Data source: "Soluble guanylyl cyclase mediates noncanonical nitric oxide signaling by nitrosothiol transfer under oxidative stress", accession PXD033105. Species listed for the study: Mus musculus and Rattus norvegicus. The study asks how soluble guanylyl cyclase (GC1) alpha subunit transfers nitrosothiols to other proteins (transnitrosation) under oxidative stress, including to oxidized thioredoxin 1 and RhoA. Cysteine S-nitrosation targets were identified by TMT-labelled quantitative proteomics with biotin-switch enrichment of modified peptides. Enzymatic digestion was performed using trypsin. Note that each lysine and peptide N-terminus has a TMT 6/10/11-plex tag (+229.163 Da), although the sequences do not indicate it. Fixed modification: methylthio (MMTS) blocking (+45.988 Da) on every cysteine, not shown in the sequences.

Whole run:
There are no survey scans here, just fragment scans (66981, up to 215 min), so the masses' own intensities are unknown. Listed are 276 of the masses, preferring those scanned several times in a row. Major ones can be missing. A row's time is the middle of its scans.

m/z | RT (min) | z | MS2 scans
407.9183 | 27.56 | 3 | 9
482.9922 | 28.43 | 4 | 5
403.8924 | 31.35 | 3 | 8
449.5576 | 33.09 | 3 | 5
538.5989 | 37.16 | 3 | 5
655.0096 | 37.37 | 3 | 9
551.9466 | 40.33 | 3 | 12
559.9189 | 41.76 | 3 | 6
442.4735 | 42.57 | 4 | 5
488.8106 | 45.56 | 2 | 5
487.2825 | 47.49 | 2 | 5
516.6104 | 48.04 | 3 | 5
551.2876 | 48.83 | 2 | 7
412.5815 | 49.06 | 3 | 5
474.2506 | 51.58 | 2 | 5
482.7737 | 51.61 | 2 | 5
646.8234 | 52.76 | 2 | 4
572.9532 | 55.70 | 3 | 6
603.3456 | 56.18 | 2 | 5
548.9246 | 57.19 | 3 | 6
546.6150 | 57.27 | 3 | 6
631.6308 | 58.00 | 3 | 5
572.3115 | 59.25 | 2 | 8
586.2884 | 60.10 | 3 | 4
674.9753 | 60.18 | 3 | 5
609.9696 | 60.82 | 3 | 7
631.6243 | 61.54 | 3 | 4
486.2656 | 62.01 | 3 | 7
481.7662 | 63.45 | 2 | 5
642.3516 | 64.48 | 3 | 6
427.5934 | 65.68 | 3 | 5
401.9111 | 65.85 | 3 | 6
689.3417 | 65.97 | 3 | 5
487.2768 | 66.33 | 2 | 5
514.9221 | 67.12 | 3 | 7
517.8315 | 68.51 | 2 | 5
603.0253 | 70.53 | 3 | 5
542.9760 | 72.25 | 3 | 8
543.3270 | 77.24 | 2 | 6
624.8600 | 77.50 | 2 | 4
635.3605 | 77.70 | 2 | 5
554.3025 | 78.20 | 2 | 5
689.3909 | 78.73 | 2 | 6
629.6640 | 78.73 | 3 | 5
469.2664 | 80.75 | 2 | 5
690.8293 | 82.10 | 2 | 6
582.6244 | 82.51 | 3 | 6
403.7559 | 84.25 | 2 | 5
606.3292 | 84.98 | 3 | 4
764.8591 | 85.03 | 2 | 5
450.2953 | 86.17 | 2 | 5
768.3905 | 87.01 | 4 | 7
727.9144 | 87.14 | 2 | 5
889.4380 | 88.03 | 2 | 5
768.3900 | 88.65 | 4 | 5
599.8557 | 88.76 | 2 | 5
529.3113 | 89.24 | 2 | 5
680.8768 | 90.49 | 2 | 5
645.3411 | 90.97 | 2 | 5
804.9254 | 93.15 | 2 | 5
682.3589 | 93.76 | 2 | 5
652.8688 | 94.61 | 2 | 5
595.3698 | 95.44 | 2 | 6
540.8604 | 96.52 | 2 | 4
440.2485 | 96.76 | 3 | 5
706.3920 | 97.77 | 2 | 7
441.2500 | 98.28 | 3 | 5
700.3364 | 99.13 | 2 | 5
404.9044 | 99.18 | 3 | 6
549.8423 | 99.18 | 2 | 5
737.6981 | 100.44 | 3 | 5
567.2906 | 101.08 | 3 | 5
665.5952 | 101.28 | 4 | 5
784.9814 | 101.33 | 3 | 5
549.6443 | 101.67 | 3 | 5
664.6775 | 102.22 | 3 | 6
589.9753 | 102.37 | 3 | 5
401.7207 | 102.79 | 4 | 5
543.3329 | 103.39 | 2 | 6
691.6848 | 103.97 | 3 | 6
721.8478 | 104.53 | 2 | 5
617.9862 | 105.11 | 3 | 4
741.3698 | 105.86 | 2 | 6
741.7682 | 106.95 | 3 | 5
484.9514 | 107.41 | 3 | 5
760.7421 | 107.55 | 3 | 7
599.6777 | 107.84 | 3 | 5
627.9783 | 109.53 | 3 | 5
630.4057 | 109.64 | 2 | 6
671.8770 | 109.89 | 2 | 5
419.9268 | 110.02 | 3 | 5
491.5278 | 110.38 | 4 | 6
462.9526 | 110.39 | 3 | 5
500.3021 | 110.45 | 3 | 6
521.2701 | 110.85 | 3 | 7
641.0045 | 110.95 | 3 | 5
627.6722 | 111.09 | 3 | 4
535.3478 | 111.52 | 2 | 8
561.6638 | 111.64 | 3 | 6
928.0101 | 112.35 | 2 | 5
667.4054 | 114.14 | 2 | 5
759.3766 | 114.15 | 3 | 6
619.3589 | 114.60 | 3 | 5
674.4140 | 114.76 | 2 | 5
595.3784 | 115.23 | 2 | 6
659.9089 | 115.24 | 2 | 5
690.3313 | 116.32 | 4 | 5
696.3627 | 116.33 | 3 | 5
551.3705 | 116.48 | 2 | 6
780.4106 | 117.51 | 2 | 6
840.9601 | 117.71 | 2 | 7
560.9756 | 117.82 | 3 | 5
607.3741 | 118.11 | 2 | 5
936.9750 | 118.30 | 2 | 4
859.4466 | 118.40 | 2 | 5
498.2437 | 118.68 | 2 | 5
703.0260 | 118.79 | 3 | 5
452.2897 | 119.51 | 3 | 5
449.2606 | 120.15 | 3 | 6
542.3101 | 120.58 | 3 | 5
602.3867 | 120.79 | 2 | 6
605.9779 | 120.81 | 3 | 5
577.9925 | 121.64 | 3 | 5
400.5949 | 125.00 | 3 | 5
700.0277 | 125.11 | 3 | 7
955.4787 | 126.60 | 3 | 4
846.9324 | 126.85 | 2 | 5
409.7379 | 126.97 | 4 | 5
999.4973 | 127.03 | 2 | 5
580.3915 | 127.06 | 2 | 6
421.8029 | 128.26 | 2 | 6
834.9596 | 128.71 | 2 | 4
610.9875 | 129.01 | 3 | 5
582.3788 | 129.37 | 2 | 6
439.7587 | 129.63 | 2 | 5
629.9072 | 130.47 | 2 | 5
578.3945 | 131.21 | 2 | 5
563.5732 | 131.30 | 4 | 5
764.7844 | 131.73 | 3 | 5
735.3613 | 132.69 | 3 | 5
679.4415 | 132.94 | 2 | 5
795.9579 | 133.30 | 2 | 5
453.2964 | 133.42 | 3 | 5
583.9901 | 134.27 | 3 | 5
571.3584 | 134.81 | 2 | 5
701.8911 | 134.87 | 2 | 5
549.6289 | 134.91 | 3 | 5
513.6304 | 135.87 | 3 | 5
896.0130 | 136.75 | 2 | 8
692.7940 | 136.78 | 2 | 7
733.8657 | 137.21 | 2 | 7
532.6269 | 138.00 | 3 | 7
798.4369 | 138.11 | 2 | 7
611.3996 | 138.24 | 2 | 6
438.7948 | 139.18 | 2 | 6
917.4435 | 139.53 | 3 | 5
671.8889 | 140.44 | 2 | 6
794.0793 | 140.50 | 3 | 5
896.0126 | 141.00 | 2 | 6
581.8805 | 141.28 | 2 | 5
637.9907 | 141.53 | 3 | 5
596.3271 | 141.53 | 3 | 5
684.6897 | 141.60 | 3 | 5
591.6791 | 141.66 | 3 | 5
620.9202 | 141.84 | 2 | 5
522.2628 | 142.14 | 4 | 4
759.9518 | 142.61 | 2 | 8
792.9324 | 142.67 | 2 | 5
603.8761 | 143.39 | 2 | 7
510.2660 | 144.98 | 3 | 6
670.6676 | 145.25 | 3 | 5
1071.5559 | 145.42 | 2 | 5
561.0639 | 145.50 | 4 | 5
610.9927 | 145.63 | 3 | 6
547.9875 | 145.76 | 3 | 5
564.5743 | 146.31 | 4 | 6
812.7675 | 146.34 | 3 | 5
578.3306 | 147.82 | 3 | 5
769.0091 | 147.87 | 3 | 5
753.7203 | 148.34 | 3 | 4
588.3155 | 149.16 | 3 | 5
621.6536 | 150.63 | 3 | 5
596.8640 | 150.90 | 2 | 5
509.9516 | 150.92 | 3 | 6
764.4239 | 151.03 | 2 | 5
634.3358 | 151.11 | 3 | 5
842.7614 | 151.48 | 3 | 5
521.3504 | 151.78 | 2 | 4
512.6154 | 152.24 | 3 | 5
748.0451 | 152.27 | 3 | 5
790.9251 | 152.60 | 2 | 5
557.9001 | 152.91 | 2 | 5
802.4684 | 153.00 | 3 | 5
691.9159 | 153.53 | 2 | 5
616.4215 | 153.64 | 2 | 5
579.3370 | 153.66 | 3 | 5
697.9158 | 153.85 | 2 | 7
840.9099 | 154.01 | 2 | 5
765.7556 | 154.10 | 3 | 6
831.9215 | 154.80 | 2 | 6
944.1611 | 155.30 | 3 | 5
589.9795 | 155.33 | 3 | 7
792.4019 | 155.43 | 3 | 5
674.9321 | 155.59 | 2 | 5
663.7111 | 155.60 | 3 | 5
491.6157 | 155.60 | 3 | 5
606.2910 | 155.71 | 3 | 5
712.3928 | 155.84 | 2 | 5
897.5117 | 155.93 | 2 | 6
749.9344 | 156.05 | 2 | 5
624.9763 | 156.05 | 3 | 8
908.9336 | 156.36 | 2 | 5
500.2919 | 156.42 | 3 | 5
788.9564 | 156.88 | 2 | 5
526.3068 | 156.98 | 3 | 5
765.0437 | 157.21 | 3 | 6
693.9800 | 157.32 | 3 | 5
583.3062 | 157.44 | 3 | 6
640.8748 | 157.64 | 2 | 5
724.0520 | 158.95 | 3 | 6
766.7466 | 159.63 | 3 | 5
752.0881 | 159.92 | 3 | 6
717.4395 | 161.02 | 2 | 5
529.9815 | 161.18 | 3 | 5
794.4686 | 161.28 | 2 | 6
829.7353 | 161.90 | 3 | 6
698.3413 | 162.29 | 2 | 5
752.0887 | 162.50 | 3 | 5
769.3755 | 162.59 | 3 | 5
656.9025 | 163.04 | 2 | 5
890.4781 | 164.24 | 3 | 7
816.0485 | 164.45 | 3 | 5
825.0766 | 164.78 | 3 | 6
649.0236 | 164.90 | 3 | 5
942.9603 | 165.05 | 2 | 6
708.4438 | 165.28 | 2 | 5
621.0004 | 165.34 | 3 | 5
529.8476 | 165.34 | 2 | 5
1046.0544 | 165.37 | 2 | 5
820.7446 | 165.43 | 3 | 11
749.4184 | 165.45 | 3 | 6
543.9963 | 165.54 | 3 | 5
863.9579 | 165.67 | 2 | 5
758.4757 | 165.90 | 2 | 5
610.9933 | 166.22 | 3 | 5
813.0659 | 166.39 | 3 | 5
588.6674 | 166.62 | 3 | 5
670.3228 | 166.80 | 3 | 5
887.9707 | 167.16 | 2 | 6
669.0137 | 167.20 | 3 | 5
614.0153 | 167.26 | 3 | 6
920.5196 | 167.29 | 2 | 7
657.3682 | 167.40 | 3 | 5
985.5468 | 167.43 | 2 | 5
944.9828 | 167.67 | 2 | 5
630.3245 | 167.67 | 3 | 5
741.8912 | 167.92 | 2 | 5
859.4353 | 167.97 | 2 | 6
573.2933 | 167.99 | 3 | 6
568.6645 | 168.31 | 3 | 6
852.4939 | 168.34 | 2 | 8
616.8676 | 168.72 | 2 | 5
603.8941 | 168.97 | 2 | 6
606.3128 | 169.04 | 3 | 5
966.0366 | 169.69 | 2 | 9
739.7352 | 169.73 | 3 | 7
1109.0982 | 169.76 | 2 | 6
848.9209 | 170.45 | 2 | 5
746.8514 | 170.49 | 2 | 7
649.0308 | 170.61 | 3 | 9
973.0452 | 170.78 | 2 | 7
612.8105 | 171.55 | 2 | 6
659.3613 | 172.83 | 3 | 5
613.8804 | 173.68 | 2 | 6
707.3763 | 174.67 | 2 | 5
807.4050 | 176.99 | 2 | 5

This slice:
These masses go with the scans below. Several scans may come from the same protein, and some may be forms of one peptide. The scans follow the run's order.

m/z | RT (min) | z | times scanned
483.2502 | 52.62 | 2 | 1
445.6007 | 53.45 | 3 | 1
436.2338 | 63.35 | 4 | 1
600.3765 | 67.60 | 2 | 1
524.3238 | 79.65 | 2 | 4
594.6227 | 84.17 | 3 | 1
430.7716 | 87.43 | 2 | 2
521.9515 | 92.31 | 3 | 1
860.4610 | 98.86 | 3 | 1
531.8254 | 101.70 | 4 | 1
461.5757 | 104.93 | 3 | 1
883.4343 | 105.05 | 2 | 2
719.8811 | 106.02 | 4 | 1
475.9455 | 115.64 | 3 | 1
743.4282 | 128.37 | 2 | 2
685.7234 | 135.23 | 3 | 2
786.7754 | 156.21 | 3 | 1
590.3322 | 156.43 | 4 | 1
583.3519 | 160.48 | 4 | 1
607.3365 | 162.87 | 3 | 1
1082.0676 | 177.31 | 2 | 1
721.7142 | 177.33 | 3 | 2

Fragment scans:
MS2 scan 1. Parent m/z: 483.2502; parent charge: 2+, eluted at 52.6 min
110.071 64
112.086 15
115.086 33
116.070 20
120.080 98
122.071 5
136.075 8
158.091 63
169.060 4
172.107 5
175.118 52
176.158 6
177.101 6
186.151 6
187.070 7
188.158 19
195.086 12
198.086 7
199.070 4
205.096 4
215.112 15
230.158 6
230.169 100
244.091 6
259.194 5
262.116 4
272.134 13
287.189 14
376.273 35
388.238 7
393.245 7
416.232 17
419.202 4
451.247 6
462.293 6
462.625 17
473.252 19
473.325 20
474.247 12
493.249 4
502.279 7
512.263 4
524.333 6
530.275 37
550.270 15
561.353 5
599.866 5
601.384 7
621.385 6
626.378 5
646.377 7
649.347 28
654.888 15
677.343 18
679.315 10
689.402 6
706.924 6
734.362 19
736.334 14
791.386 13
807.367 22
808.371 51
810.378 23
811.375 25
Identified fragments: 175.118: y1 +R; 493.249: y5; 550.270: y6 +G; 679.315: y7 +E; 287.189: b1 +G; 416.232: b2 +E; 473.252: b3 +G; 530.275: b4 +G; 677.343: b5 +F; 734.362: b6 +G; 791.386: b7 +G; 158.091: y1-NH3; 215.112: y2-NH3; 272.134: y3-NH3; 419.202: y4-NH3; 512.263: b4-H2O; 259.194: a1; 388.238: a2; 502.279: a4; 649.347: a5; 474.247: prec-H2O++; 244.091: internal EGG; 262.116: internal GGF; 112.086: imm R-NH3; 120.080: imm F; 230.169: whole tag
Plausible peptides: {"GEGGFGGR": "near certain"}

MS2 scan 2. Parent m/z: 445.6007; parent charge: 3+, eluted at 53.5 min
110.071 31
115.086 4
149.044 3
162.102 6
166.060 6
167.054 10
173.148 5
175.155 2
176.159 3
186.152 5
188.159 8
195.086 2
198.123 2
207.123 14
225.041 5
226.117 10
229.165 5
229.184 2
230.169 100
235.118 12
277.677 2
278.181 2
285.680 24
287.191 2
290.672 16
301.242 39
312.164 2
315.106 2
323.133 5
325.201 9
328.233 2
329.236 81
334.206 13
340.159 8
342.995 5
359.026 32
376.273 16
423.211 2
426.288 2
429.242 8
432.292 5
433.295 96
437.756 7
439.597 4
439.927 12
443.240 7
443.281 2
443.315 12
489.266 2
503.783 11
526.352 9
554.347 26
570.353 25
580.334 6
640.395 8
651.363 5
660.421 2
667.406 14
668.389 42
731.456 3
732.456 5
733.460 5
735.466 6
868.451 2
Identified fragments: 376.273: y1 +K; 433.295: y2 +G; 570.353: y3 +H; 285.680: y3++; 667.406: y4 +P; 334.206: y4++; 503.783: y7++ +PQN; 329.236: b1 +V; 426.288: b2 +P; 554.347: b3 +Q; 668.389: b4 +N; 651.363: b4-NH3; 443.240: b6-NH3++; 301.242: a1; 526.352: a3; 640.395: a4; 439.597: prec-H2O+++; 439.927: prec-NH3+++; 195.086: internal HG; 198.123: internal PQ-CO; 207.123: internal PH-CO; 226.117: internal PQ; 235.118: internal PH; 340.159: internal PQN; 110.071: imm H; 230.169: whole tag
Plausible peptides: {"VPQNPHGK": "near certain"}

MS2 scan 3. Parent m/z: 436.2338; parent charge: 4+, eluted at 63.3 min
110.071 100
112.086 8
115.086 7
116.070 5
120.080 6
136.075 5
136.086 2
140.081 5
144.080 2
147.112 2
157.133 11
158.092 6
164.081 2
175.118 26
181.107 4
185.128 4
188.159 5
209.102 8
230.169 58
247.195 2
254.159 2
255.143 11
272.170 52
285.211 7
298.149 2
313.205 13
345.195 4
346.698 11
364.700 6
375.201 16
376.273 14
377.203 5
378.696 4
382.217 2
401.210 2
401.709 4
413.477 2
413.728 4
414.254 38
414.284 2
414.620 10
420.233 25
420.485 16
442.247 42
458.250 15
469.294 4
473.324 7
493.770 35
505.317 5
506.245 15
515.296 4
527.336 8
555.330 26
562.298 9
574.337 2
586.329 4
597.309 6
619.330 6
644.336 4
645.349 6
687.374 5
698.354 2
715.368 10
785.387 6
Identified fragments: 175.118: y1 +R; 272.170: y2 +P; 401.210: y3 +E; 401.709: y7++; 458.250: y8++ +L; 493.770: y9++ +A; 562.298: y10++ +H; 375.201: y10+++; 377.203: b1 +M(ox); 506.245: b2 +E; 619.330: b3 +L; 378.696: b4++ +H; 158.092: y1-NH3; 254.159: y2-H2O; 255.143: y2-NH3; 597.309: y5-NH3; 698.354: y6-NH3; 785.387: y7-NH3; 442.247: b2-CH4SO; 555.330: b3-CH4SO; 420.233: prec-CH4SO++++; 157.133: internal AL-CO; 181.107: internal HA-CO; 185.128: internal AL; 209.102: internal HA; 110.071: imm H; 112.086: imm R-NH3; 230.169: whole tag; 420.485: prec-CH4SO++++ M+1
Plausible peptides: {"M(ox)ELHALSTGREPR": "near certain"}

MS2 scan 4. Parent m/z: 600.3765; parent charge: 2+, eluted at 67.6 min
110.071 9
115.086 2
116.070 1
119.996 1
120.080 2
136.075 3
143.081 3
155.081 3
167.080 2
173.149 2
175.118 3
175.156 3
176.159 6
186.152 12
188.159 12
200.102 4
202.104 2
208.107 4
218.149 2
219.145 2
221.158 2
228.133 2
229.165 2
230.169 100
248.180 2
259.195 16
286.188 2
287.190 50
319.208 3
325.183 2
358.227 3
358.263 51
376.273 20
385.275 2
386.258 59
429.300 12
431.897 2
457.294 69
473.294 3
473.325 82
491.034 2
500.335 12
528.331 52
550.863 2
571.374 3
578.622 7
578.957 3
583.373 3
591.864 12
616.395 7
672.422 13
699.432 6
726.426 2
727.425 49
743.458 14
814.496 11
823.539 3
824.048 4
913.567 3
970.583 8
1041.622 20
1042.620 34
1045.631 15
Identified fragments: 376.273: y1 +K; 672.422: y4 +PQA; 743.458: y5 +A; 913.567: y7 +AV; 287.190: b1 +G; 358.227: b2 +A; 457.294: b3 +V; 528.331: b4 +A; 358.263: y1-H2O; 726.426: y5-NH3; 259.195: a1; 429.300: a3; 500.335: a4; 591.864: prec-NH3++; 230.169: whole tag
Plausible peptides: {"GAVAPQAK": "toss-up"}

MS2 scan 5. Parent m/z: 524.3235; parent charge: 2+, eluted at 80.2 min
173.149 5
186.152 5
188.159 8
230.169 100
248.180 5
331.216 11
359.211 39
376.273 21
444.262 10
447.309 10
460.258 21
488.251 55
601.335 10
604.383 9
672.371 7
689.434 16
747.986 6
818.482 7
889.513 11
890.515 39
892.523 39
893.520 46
Identified fragments: -
Plausible peptides: unidentified

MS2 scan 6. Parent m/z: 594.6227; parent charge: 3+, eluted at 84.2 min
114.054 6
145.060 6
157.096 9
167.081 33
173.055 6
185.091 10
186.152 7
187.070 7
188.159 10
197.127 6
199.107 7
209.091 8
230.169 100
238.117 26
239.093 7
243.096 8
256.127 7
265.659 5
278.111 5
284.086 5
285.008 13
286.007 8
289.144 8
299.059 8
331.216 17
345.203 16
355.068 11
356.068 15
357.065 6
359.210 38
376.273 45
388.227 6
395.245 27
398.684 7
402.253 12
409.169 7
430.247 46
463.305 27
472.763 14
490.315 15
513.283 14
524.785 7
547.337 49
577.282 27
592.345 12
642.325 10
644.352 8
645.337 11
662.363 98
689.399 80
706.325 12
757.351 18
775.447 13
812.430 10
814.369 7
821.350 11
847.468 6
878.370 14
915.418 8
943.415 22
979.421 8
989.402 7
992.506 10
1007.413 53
Identified fragments: 376.273: y1 +K; 490.315: y2 +N; 547.337: y3 +G; 662.363: y4 +D; 775.447: y5 +I; 388.227: y5++; 359.210: b1 +E; 430.247: b2 +A; 577.282: b3 +M(ox); 706.325: b4 +E; 821.350: b5 +D; 878.370: b6 +G; 1007.413: b7 +E; 265.659: y3-NH3++; 644.352: y4-H2O; 645.337: y4-NH3; 513.283: b3-CH4SO; 642.325: b4-CH4SO; 757.351: b5-CH4SO; 814.369: b6-CH4SO; 943.415: b7-CH4SO; 989.402: b7-H2O; 331.216: a1; 402.253: a2; 979.421: a7; 145.060: internal DG-CO; 173.055: internal DG; 187.070: internal GE; 230.169: whole tag
Plausible peptides: {"EAM(ox)EDGEIDGNK": "near certain"}

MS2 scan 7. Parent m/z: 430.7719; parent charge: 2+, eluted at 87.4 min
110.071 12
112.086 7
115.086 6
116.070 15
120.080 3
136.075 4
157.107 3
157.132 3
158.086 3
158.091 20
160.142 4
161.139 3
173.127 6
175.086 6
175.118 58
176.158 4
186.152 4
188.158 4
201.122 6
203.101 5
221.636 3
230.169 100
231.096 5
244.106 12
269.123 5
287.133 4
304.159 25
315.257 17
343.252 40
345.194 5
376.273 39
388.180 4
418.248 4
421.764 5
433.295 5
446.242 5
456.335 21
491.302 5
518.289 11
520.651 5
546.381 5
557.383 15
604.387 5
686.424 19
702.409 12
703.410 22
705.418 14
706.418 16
Identified fragments: -
Plausible peptides: unassigned

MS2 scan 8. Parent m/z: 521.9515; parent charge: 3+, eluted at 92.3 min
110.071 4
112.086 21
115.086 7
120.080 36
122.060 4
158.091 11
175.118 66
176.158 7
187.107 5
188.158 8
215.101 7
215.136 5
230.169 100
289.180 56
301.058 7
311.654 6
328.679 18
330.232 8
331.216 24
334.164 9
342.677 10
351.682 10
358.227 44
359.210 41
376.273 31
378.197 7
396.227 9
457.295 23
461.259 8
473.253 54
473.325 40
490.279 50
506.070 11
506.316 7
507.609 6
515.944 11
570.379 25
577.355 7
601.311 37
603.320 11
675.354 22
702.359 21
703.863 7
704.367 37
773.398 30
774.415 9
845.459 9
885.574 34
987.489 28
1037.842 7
Identified fragments: 175.118: y1 +R; 331.216: y2 +R; 577.355: y4 +VF; 289.180: y4++; 396.227: y6++ +VD; 603.320: y10++; 359.210: b1 +E; 473.253: b2 +N; 601.311: b3 +Q; 702.359: b4 +T; 773.398: b5 +A; 987.489: b7 +VD; 158.091: y1-NH3; 461.259: y3-NH3; 675.354: y5-NH3; 774.415: y6-NH3; 845.459: y7-NH3; 515.944: prec-H2O+++; 187.107: internal VD-CO; 215.101: internal VD; 112.086: imm R-NH3; 120.080: imm F; 230.169: whole tag
Plausible peptides: {"ENQTAVDVFRR": "near certain"}

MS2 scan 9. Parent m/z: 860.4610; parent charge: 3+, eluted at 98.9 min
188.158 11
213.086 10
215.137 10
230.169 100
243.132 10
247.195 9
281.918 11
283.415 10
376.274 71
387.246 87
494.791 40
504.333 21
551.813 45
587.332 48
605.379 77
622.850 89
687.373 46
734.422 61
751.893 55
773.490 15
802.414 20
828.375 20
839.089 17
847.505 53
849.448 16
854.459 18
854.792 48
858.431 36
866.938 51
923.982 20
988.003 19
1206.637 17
Identified fragments: 376.274: y1 +K; 504.333: y2 +Q; 605.379: y3 +T; 734.422: y4 +E; 847.505: y5 +L; 1206.637: y8 +ETE; 773.490: b3 +KAD; 387.246: b3++; 494.791: b5++ +SQ; 551.813: b6++ +N; 587.332: b7++ +A; 622.850: b8++ +A; 687.373: b9++ +E; 751.893: b10++ +E; 802.414: b11++ +T; 866.938: b12++ +E; 988.003: b14++ +LE; 858.431: b12-NH3++; 854.459: prec-H2O+++; 854.792: prec-NH3+++; 215.137: internal EL-CO; 243.132: internal EL; 230.169: whole tag
Plausible peptides: {"KADSQNAAEETELETQK": "near certain"}

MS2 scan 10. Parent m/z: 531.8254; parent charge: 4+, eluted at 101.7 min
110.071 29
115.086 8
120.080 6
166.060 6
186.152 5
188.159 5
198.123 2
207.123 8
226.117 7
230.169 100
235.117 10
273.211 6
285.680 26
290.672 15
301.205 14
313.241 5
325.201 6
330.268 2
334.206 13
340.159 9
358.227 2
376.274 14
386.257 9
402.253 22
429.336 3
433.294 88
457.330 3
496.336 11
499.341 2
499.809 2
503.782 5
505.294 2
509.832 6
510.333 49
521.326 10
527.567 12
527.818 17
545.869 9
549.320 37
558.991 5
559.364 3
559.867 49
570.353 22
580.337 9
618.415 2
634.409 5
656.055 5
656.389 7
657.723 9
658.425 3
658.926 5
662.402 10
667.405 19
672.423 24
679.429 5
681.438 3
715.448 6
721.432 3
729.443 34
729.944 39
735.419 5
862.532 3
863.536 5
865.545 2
Relative to scan 2, the neutral mass is about 789.49 Da heavier. Recurring here: scan 2's y1, y2, y3, y3++, y4, y4++ and y7++.
Identified fragments: 376.274: y1 +K; 433.294: y2 +G; 570.353: y3 +H; 285.680: y3++; 667.405: y4 +P; 334.206: y4++; 503.782: y7++ +PQN; 301.205: b1 +A; 402.253: b2 +T; 549.320: b3 +F; 662.402: b4 +I; 510.333: b5++ +K; 559.867: b6++ +V; 672.423: b8++ +PQ; 729.443: b9++ +N; 273.211: a1; 521.326: a3; 634.409: a4; 527.567: prec-NH3++++; 198.123: internal PQ-CO; 207.123: internal PH-CO; 226.117: internal PQ; 235.117: internal PH; 340.159: internal PQN; 429.336: internal KV-CO; 457.330: internal KV; 618.415: internal FIK; 110.071: imm H; 120.080: imm F; 230.169: whole tag; 527.818: prec-NH3++++ M+1; 729.944: b9++ M+1
Plausible peptides: {"ATFIKVPQNPHGK": "near certain"}

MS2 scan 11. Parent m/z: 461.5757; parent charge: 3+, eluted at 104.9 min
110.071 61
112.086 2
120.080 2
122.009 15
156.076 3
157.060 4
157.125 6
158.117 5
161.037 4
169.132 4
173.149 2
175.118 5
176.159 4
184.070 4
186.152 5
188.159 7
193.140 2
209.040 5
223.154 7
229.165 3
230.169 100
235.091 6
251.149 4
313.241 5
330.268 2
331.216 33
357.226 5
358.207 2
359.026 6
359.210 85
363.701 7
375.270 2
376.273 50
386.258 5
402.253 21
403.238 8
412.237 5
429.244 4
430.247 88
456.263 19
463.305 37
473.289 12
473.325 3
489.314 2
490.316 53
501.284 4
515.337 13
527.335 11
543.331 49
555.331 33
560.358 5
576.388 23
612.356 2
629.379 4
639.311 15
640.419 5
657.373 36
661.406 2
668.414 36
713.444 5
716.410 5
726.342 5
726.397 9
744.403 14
Identified fragments: 376.273: y1 +K; 490.316: y2 +N; 639.311: y3 +C; 726.342: y4 +S; 359.210: b1 +E; 430.247: b2 +A; 543.331: b3 +L; 657.373: b4 +N; 744.403: b5 +S; 473.289: y2-NH3; 412.237: b2-H2O; 726.397: b5-H2O; 331.216: a1; 402.253: a2; 515.337: a3; 629.379: a4; 716.410: a5; 230.169: whole tag
Plausible peptides: {"EALNSCNK": "near certain"}

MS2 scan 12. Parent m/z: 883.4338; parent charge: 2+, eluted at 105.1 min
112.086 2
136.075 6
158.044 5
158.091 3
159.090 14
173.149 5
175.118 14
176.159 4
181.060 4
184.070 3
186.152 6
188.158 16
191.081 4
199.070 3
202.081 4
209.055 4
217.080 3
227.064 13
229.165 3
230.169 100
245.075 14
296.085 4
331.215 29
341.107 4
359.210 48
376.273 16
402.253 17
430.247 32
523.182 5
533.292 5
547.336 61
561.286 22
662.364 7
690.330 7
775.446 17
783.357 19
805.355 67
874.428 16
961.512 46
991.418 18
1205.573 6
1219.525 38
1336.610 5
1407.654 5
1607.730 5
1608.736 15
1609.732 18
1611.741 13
Compared with scan 6, this peptide measures about 15.99 Da lighter. Recurring here: scan 6's b1, b2, y1, y3, y4 and y5. Moved by the same mass: that scan's b3 to 561.286, b4 to 690.330, b5 to 805.355, b7 to 991.418.
Identified fragments: 376.273: y1 +K; 547.336: y3 +GN; 662.364: y4 +D; 775.446: y5 +I; 961.512: y7 +GE; 1205.573: y9 +ED; 1336.610: y10 +M; 1407.654: y11 +A; 359.210: b1 +E; 430.247: b2 +A; 561.286: b3 +M; 690.330: b4 +E; 805.355: b5 +D; 991.418: b7 +GE; 1219.525: b9 +ID; 331.215: a1; 402.253: a2; 533.292: a3; 874.428: prec-H2O++; 217.080: internal ED-CO; 227.064: internal ED-H2O; 245.075: internal ED; 230.169: whole tag
Plausible peptides: {"EAMEDGEIDGNK": "near certain"}

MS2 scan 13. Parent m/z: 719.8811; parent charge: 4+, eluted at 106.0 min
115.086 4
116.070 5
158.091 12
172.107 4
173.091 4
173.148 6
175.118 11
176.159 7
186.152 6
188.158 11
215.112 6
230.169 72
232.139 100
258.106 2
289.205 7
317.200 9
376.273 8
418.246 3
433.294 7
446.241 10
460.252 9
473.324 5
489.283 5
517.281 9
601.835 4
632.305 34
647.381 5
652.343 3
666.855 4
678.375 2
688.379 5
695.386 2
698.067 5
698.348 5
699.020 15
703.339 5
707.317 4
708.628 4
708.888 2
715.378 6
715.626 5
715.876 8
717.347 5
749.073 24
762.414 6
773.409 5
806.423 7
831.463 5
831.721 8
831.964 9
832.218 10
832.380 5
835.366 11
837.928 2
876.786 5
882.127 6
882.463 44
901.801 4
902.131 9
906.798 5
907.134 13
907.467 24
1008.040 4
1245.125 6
Identified fragments: 175.118: y1 +R; 232.139: y2 +G; 460.252: y4 +ID; 717.347: y7 +GAE; 601.835: y9++ +KQ; 749.073: y16+++; 317.200: b1 +S; 446.241: b2 +E; 517.281: b3 +A; 632.305: b4 +D; 703.339: b5 +A; 832.380: b6 +E; 652.343: b8++ +KN; 708.888: b9++ +L; 773.409: b10++ +E; 837.928: b11++ +E; 806.423: b16+++; 882.463: b18+++ +ID; 158.091: y1-NH3; 215.112: y2-NH3; 1008.040: b12-NH3++; 289.205: a1; 418.246: a2; 489.283: a3; 715.378: prec-H2O++++; 715.626: prec-NH3++++; 258.106: internal ADA; 230.169: whole tag; 715.876: prec-NH3++++ M+1
Plausible peptides: {"SEADAEKNLEEKQGAEIDGR": "near certain"}

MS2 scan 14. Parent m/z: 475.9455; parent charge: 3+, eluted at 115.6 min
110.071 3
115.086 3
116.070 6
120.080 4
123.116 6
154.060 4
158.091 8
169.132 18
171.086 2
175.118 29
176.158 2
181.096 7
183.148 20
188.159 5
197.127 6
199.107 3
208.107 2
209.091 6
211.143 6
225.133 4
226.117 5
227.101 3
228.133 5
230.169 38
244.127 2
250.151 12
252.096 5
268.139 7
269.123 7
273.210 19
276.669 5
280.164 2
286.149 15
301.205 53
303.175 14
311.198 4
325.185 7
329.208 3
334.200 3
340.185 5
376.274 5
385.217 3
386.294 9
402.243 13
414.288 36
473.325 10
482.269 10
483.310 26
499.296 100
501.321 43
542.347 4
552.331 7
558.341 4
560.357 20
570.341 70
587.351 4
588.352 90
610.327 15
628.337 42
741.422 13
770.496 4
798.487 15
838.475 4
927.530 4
Identified fragments: 175.118: y1 +R; 303.175: y2 +Q; 402.243: y3 +V; 499.296: y4 +P; 250.151: y4++; 628.337: y5 +E; 741.422: y6 +I; 838.475: y7 +P; 301.205: b1 +A; 414.288: b2 +L; 501.321: b3 +S; 588.352: b4 +S; 798.487: b6 +PI; 927.530: b7 +E; 158.091: y1-NH3; 286.149: y2-NH3; 385.217: y3-NH3; 482.269: y4-NH3; 610.327: y5-H2O; 483.310: b3-H2O; 570.341: b4-H2O; 273.210: a1; 386.294: a2; 473.325: a3; 560.357: a4; 770.496: a6; 169.132: internal PV-CO; 183.148: internal PI-CO; 197.127: internal PV; 199.107: internal EP-CO; 209.091: internal EP-H2O; 211.143: internal PI; 227.101: internal EP; 228.133: internal VQ; 325.185: internal PVQ; 340.185: internal PIE; 230.169: whole tag
Plausible peptides: {"ALSSPIEPVQR": "near certain"}

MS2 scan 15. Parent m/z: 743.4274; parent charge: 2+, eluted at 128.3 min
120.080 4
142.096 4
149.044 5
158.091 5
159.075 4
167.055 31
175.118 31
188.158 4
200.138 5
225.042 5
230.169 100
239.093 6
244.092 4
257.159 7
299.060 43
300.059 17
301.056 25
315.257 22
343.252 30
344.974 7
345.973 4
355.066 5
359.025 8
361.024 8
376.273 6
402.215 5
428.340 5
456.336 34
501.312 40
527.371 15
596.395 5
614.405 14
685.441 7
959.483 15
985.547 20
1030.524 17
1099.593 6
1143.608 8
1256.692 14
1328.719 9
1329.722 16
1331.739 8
Identified fragments: 175.118: y1 +R; 501.312: y4 +NIV; 959.483: y9; 1030.524: y10 +A; 1143.608: y11 +L; 343.252: b1 +L; 456.336: b2 +L; 527.371: b3 +A; 614.405: b4 +S; 685.441: b5 +A; 985.547: b8 +GQD; 1099.593: b9 +N; 158.091: y1-NH3; 257.159: y2-NH3; 596.395: b4-H2O; 315.257: a1; 428.340: a2; 159.075: internal AS; 244.092: internal QD; 230.169: whole tag
Plausible peptides: {"LLASAGQDNIVR": "near certain"}

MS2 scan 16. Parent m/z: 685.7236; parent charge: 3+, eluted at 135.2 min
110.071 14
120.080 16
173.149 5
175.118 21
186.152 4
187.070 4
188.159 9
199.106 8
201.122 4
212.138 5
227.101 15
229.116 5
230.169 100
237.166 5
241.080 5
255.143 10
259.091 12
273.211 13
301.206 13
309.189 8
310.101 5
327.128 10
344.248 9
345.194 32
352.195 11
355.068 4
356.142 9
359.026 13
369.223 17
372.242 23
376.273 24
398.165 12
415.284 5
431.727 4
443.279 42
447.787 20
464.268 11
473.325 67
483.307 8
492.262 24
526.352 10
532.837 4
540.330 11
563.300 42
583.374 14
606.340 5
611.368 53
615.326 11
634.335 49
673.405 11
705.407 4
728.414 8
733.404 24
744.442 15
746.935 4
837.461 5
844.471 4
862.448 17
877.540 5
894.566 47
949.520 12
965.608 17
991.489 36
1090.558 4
Identified fragments: 175.118: y1 +R; 369.223: y3 +PP; 894.566: y6 +PAK; 447.787: y6++; 965.608: y7 +A; 483.307: y7++; 532.837: y8++ +V; 746.935: y12++; 345.194: b1 +D; 492.262: b2 +F; 563.300: b3 +A; 634.335: b4 +A; 733.404: b5 +V; 862.448: b6 +E; 991.489: b7 +E; 1090.558: b8 +V; 255.143: y2-NH3; 352.195: y3-NH3; 877.540: y6-NH3; 464.268: a2; 606.340: a4; 705.407: a5; 201.122: internal VE-CO; 229.116: internal VE; 241.080: internal EE-H2O; 259.091: internal EE; 526.352: internal PAK; 120.080: imm F; 230.169: whole tag
Plausible peptides: {"DFAAVEEVAPAKPPR": "near certain"}

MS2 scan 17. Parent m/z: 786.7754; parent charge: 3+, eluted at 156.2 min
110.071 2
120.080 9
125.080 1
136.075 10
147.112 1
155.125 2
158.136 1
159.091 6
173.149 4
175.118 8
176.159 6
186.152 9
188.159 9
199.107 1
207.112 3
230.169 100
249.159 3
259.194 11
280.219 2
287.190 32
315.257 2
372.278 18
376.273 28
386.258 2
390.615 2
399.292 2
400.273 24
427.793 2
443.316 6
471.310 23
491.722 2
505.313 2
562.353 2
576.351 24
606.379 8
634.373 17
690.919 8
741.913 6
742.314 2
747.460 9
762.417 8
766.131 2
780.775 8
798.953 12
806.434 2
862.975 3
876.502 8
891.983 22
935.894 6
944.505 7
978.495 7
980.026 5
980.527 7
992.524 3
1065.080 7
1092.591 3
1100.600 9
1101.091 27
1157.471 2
Identified fragments: 376.273: y1 +K; 505.313: y2 +E; 576.351: y3 +A; 762.417: y5 +AD; 978.495: y7 +SE; 741.913: y9++ +FK; 806.434: y10++ +E; 862.975: y11++ +I; 944.505: y12++ +Y; 980.026: y13++ +A; 287.190: b1 +G; 400.273: b2 +I; 471.310: b3 +A; 634.373: b4 +Y; 747.460: b5 +I; 876.502: b6 +E; 690.919: b8++ +FK; 798.953: b10++ +SE; 891.983: b12++ +AD; 259.194: a1; 372.278: a2; 443.316: a3; 606.379: a4; 780.775: prec-H2O+++; 120.080: imm F; 136.075: imm Y; 230.169: whole tag; 980.527: y13++ M+1
Plausible peptides: {"GIAYIEFKSEADAEK": "near certain"}

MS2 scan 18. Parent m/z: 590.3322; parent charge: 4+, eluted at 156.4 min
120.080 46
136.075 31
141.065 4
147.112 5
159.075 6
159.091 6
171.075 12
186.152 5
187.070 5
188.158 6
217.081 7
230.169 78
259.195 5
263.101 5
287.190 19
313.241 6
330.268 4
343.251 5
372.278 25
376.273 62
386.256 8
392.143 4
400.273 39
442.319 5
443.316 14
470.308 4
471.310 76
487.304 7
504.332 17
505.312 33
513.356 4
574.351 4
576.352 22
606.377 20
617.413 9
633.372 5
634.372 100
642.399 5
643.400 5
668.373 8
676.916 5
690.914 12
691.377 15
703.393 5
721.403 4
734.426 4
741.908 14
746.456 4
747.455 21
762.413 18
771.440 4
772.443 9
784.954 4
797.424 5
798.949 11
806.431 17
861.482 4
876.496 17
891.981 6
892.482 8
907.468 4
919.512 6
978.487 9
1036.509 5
The same neutral mass as scan 17, in a different charge state and at about the same time. The peaks in common include scan 17's b12++, y1, y2, y3, y5, y7, y9++ and y10++.
Identified fragments: 376.273: y1 +K; 505.312: y2 +E; 576.352: y3 +A; 691.377: y4 +D; 762.413: y5 +A; 978.487: y7 +SE; 668.373: y8++ +K; 741.908: y9++ +F; 806.431: y10++ +E; 287.190: b1 +G; 400.273: b2 +I; 471.310: b3 +A; 634.372: b4 +Y; 747.455: b5 +I; 876.496: b6 +E; 690.914: b8++ +FK; 734.426: b9++ +S; 798.949: b10++ +E; 891.981: b12++ +AD; 487.304: y2-H2O; 797.424: y10-H2O++; 259.195: a1; 372.278: a2; 443.316: a3; 606.377: a4; 159.075: internal AD-CO; 187.070: internal AD; 217.081: internal SE; 721.403: internal EFKS; 120.080: imm F; 136.075: imm Y; 230.169: whole tag; 892.482: b12++ M+1
Plausible peptides: {"GIAYIEFKSEADAEK": "near certain"}

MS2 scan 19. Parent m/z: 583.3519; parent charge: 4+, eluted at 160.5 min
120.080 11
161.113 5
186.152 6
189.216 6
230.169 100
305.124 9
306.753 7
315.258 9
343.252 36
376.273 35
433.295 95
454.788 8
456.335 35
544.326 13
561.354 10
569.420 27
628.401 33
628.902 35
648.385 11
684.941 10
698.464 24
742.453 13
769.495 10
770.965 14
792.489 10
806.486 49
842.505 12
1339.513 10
Identified fragments: 376.273: y1 +K; 433.295: y2 +G; 561.354: y3 +Q; 648.385: y4 +S; 343.252: b1 +I; 456.335: b2 +I; 569.420: b3 +L; 698.464: b4 +E; 769.495: b5 +A; 628.401: b7++ +EK; 684.941: b8++ +I; 742.453: b9++ +D; 770.965: b10++ +G; 806.486: b11++ +A; 544.326: y3-NH3; 315.258: a1; 230.169: whole tag; 628.902: b7++ M+1
Plausible peptides: {"IILEAEKIDGAASQGK": "near certain"}

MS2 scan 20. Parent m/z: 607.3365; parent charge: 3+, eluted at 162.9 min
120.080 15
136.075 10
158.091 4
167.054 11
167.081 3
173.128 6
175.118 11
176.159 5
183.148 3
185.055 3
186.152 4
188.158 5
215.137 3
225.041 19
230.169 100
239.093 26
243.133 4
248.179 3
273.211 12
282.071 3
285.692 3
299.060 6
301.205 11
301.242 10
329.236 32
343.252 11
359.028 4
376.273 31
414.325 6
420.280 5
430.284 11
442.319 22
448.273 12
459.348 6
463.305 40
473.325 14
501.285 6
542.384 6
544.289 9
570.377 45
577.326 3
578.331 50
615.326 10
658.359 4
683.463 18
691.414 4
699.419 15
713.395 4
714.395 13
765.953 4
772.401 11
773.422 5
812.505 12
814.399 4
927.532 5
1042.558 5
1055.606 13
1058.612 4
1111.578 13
Identified fragments: 376.273: y1 +K; 463.305: y2 +S; 578.331: y3 +D; 691.414: y4 +L; 329.236: b1 +V; 442.319: b2 +L; 570.377: b3 +Q; 683.463: b4 +L; 812.505: b5 +E; 927.532: b6 +D; 1042.558: b7 +D; 1111.578: b8-H2O; 301.242: a1; 414.325: a2; 542.384: a3; 215.137: internal LE-CO; 243.133: internal LE; 230.169: whole tag
Plausible peptides: {"VLQLEDDSLDSK": "near certain"}

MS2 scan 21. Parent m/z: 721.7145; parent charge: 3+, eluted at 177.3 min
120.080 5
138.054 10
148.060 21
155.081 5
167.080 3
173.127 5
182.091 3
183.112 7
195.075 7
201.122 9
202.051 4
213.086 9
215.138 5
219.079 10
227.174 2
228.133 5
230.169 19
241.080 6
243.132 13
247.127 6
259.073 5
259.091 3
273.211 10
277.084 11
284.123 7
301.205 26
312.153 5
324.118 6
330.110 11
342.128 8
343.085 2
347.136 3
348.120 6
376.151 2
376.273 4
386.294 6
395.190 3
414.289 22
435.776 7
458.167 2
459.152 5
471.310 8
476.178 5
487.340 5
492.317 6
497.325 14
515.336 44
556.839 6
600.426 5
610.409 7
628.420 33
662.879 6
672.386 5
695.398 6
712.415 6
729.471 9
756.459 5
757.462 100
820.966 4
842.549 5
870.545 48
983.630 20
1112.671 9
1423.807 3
Identified fragments: 148.060: y1 +E; 247.127: y2 +V; 301.205: b1 +A; 414.289: b2 +L; 515.336: b3 +T; 628.420: b4 +L; 757.462: b5 +E; 870.545: b6 +L; 983.630: b7 +L; 1112.671: b8 +E; 497.325: b3-H2O; 610.409: b4-H2O; 1423.807: b11-H2O; 273.211: a1; 386.294: a2; 487.340: a3; 600.426: a4; 729.471: a5; 842.549: a6; 173.127: internal TV-CO; 183.112: internal TV-H2O; 201.122: internal TV; 215.138: internal LT; 219.079: internal AM(ox); 227.174: internal LL; 228.133: internal VQ; 241.080: internal EE-H2O; 243.132: internal LE; 259.073: internal M(ox)E-H2O; 259.091: internal EE; 277.084: internal M(ox)E; 330.110: internal AM(ox)E-H2O; 347.136: internal QAM(ox); 348.120: internal AM(ox)E; 376.151: internal M(ox)EV; 476.178: internal QAM(ox)E; 230.169: whole tag
Plausible peptides: {"ALTLELLEETVQAM(ox)EVE": "near certain"}

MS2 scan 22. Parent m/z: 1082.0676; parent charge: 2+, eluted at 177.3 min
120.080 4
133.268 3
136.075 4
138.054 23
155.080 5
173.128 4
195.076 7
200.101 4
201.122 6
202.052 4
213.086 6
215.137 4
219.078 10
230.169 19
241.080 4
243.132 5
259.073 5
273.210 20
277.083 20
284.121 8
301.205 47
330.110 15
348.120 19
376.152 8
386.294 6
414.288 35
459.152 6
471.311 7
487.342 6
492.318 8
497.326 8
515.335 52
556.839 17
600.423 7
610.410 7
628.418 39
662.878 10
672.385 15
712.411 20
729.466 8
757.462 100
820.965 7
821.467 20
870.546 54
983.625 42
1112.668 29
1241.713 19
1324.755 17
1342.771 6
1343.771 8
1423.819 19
Same neutral mass as scan 21, in a different charge state and at about the same time. Shared peaks include scan 21's b1, b2, b3, b4, b5, b6, b7 and b8.
Identified fragments: 301.205: b1 +A; 414.288: b2 +L; 515.335: b3 +T; 628.418: b4 +L; 757.462: b5 +E; 870.546: b6 +L; 983.625: b7 +L; 1112.668: b8 +E; 1241.713: b9 +E; 1342.771: b10 +T; 497.326: b3-H2O; 610.410: b4-H2O; 1324.755: b10-H2O; 1423.819: b11-H2O; 273.210: a1; 386.294: a2; 487.342: a3; 600.423: a4; 729.466: a5; 173.128: internal TV-CO; 200.101: internal QA; 201.122: internal TV; 215.137: internal LT; 219.078: internal AM(ox); 243.132: internal LE; 259.073: internal M(ox)E-H2O; 277.083: internal M(ox)E; 330.110: internal AM(ox)E-H2O; 348.120: internal AM(ox)E; 376.152: internal M(ox)EV; 230.169: whole tag; 1343.771: b10 M+1
Plausible peptides: {"ALTLELLEETVQAM(ox)EVE": "near certain"}

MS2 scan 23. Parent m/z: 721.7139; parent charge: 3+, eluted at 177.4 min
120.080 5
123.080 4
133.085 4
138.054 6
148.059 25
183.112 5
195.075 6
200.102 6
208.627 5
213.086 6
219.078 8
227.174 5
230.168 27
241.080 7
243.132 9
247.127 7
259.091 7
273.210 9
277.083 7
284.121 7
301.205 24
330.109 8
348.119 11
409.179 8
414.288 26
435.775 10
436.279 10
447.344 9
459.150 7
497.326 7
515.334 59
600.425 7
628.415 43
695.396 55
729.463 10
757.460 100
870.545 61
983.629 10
The same neutral mass as scan 22, at another charge and at about the same time. The peaks in common include that scan's b1, b2, b3, b4, b5, b6 and b7.
Identified fragments: 148.059: y1 +E; 247.127: y2 +V; 301.205: b1 +A; 414.288: b2 +L; 515.334: b3 +T; 628.415: b4 +L; 757.460: b5 +E; 870.545: b6 +L; 983.629: b7 +L; 497.326: b3-H2O; 273.210: a1; 600.425: a4; 729.463: a5; 200.102: internal QA; 219.078: internal AM(ox); 227.174: internal LL; 241.080: internal EE-H2O; 243.132: internal LE; 259.091: internal EE; 277.083: internal M(ox)E; 330.109: internal AM(ox)E-H2O; 348.119: internal AM(ox)E; 230.168: whole tag
Plausible peptides: {"ALTLELLEETVQAM(ox)EVE": "near certain"}

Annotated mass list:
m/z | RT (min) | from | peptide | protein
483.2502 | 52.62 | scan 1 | GEGGFGGR | Ncl
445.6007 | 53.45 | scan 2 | VPQNPHGK | Ncl
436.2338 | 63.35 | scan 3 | M(ox)ELHALSTGREPR | Psmb10
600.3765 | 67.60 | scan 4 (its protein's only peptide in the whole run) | GAVAPQAK (only a guess) | Prostaglandin E2 receptor EP1 subtype (A6IYD5), if the peptide is right (rests on one peptide)
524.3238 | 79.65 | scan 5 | unknown | -
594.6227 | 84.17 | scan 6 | EAM(ox)EDGEIDGNK | Ncl
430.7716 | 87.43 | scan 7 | unknown | -
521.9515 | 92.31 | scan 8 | ENQTAVDVFRR | Rheb
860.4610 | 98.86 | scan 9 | KADSQNAAEETELETQK | Wdr44
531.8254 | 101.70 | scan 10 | ATFIKVPQNPHGK | Ncl
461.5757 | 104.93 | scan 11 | EALNSCNK | Ncl
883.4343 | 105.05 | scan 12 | EAMEDGEIDGNK | Ncl
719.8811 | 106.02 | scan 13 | SEADAEKNLEEKQGAEIDGR | Ncl
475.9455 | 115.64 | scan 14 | ALSSPIEPVQR | Psmb10
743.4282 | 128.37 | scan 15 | LLASAGQDNIVR | Wdr44
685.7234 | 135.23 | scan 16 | DFAAVEEVAPAKPPR | Wdr44
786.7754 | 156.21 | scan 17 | GIAYIEFKSEADAEK | Ncl
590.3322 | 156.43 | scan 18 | GIAYIEFKSEADAEK | Ncl
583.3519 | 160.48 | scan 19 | IILEAEKIDGAASQGK | Rheb
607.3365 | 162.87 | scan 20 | VLQLEDDSLDSK | Wdr44
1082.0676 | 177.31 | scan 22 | ALTLELLEETVQAM(ox)EVE | Psmb10
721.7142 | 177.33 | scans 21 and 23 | ALTLELLEETVQAM(ox)EVE | Psmb10

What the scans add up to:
- Scans 1, 2, 6, 10, 11, 12, 13, 17 and 18: 7 peptides of Nucleolin (Ncl, P13383, Rattus norvegicus). These scans cover residues 434-461, 512-524, 541-548, 631-642 and 652-659 of its 713 residues.
- Scans 3, 14, 21, 22 and 23: 3 peptides of Proteasome subunit beta type-10 (Psmb10, Q4KM35, Rattus norvegicus). These scans cover residues 102-114, 227-237 and 257-273 of its 273 residues.
- Scans 8 and 19: 2 peptides of GTP-binding protein Rheb (Rheb, Q62639, Rattus norvegicus). These scans cover residues 152-178 of its 184 residues.
- Scans 9, 15, 16 and 20: 4 peptides of WD repeat-containing protein 44 (Wdr44, Q9R037, Rattus norvegicus). These scans cover residues 64-75, 113-129, 194-208 and 520-531 of its 908 residues.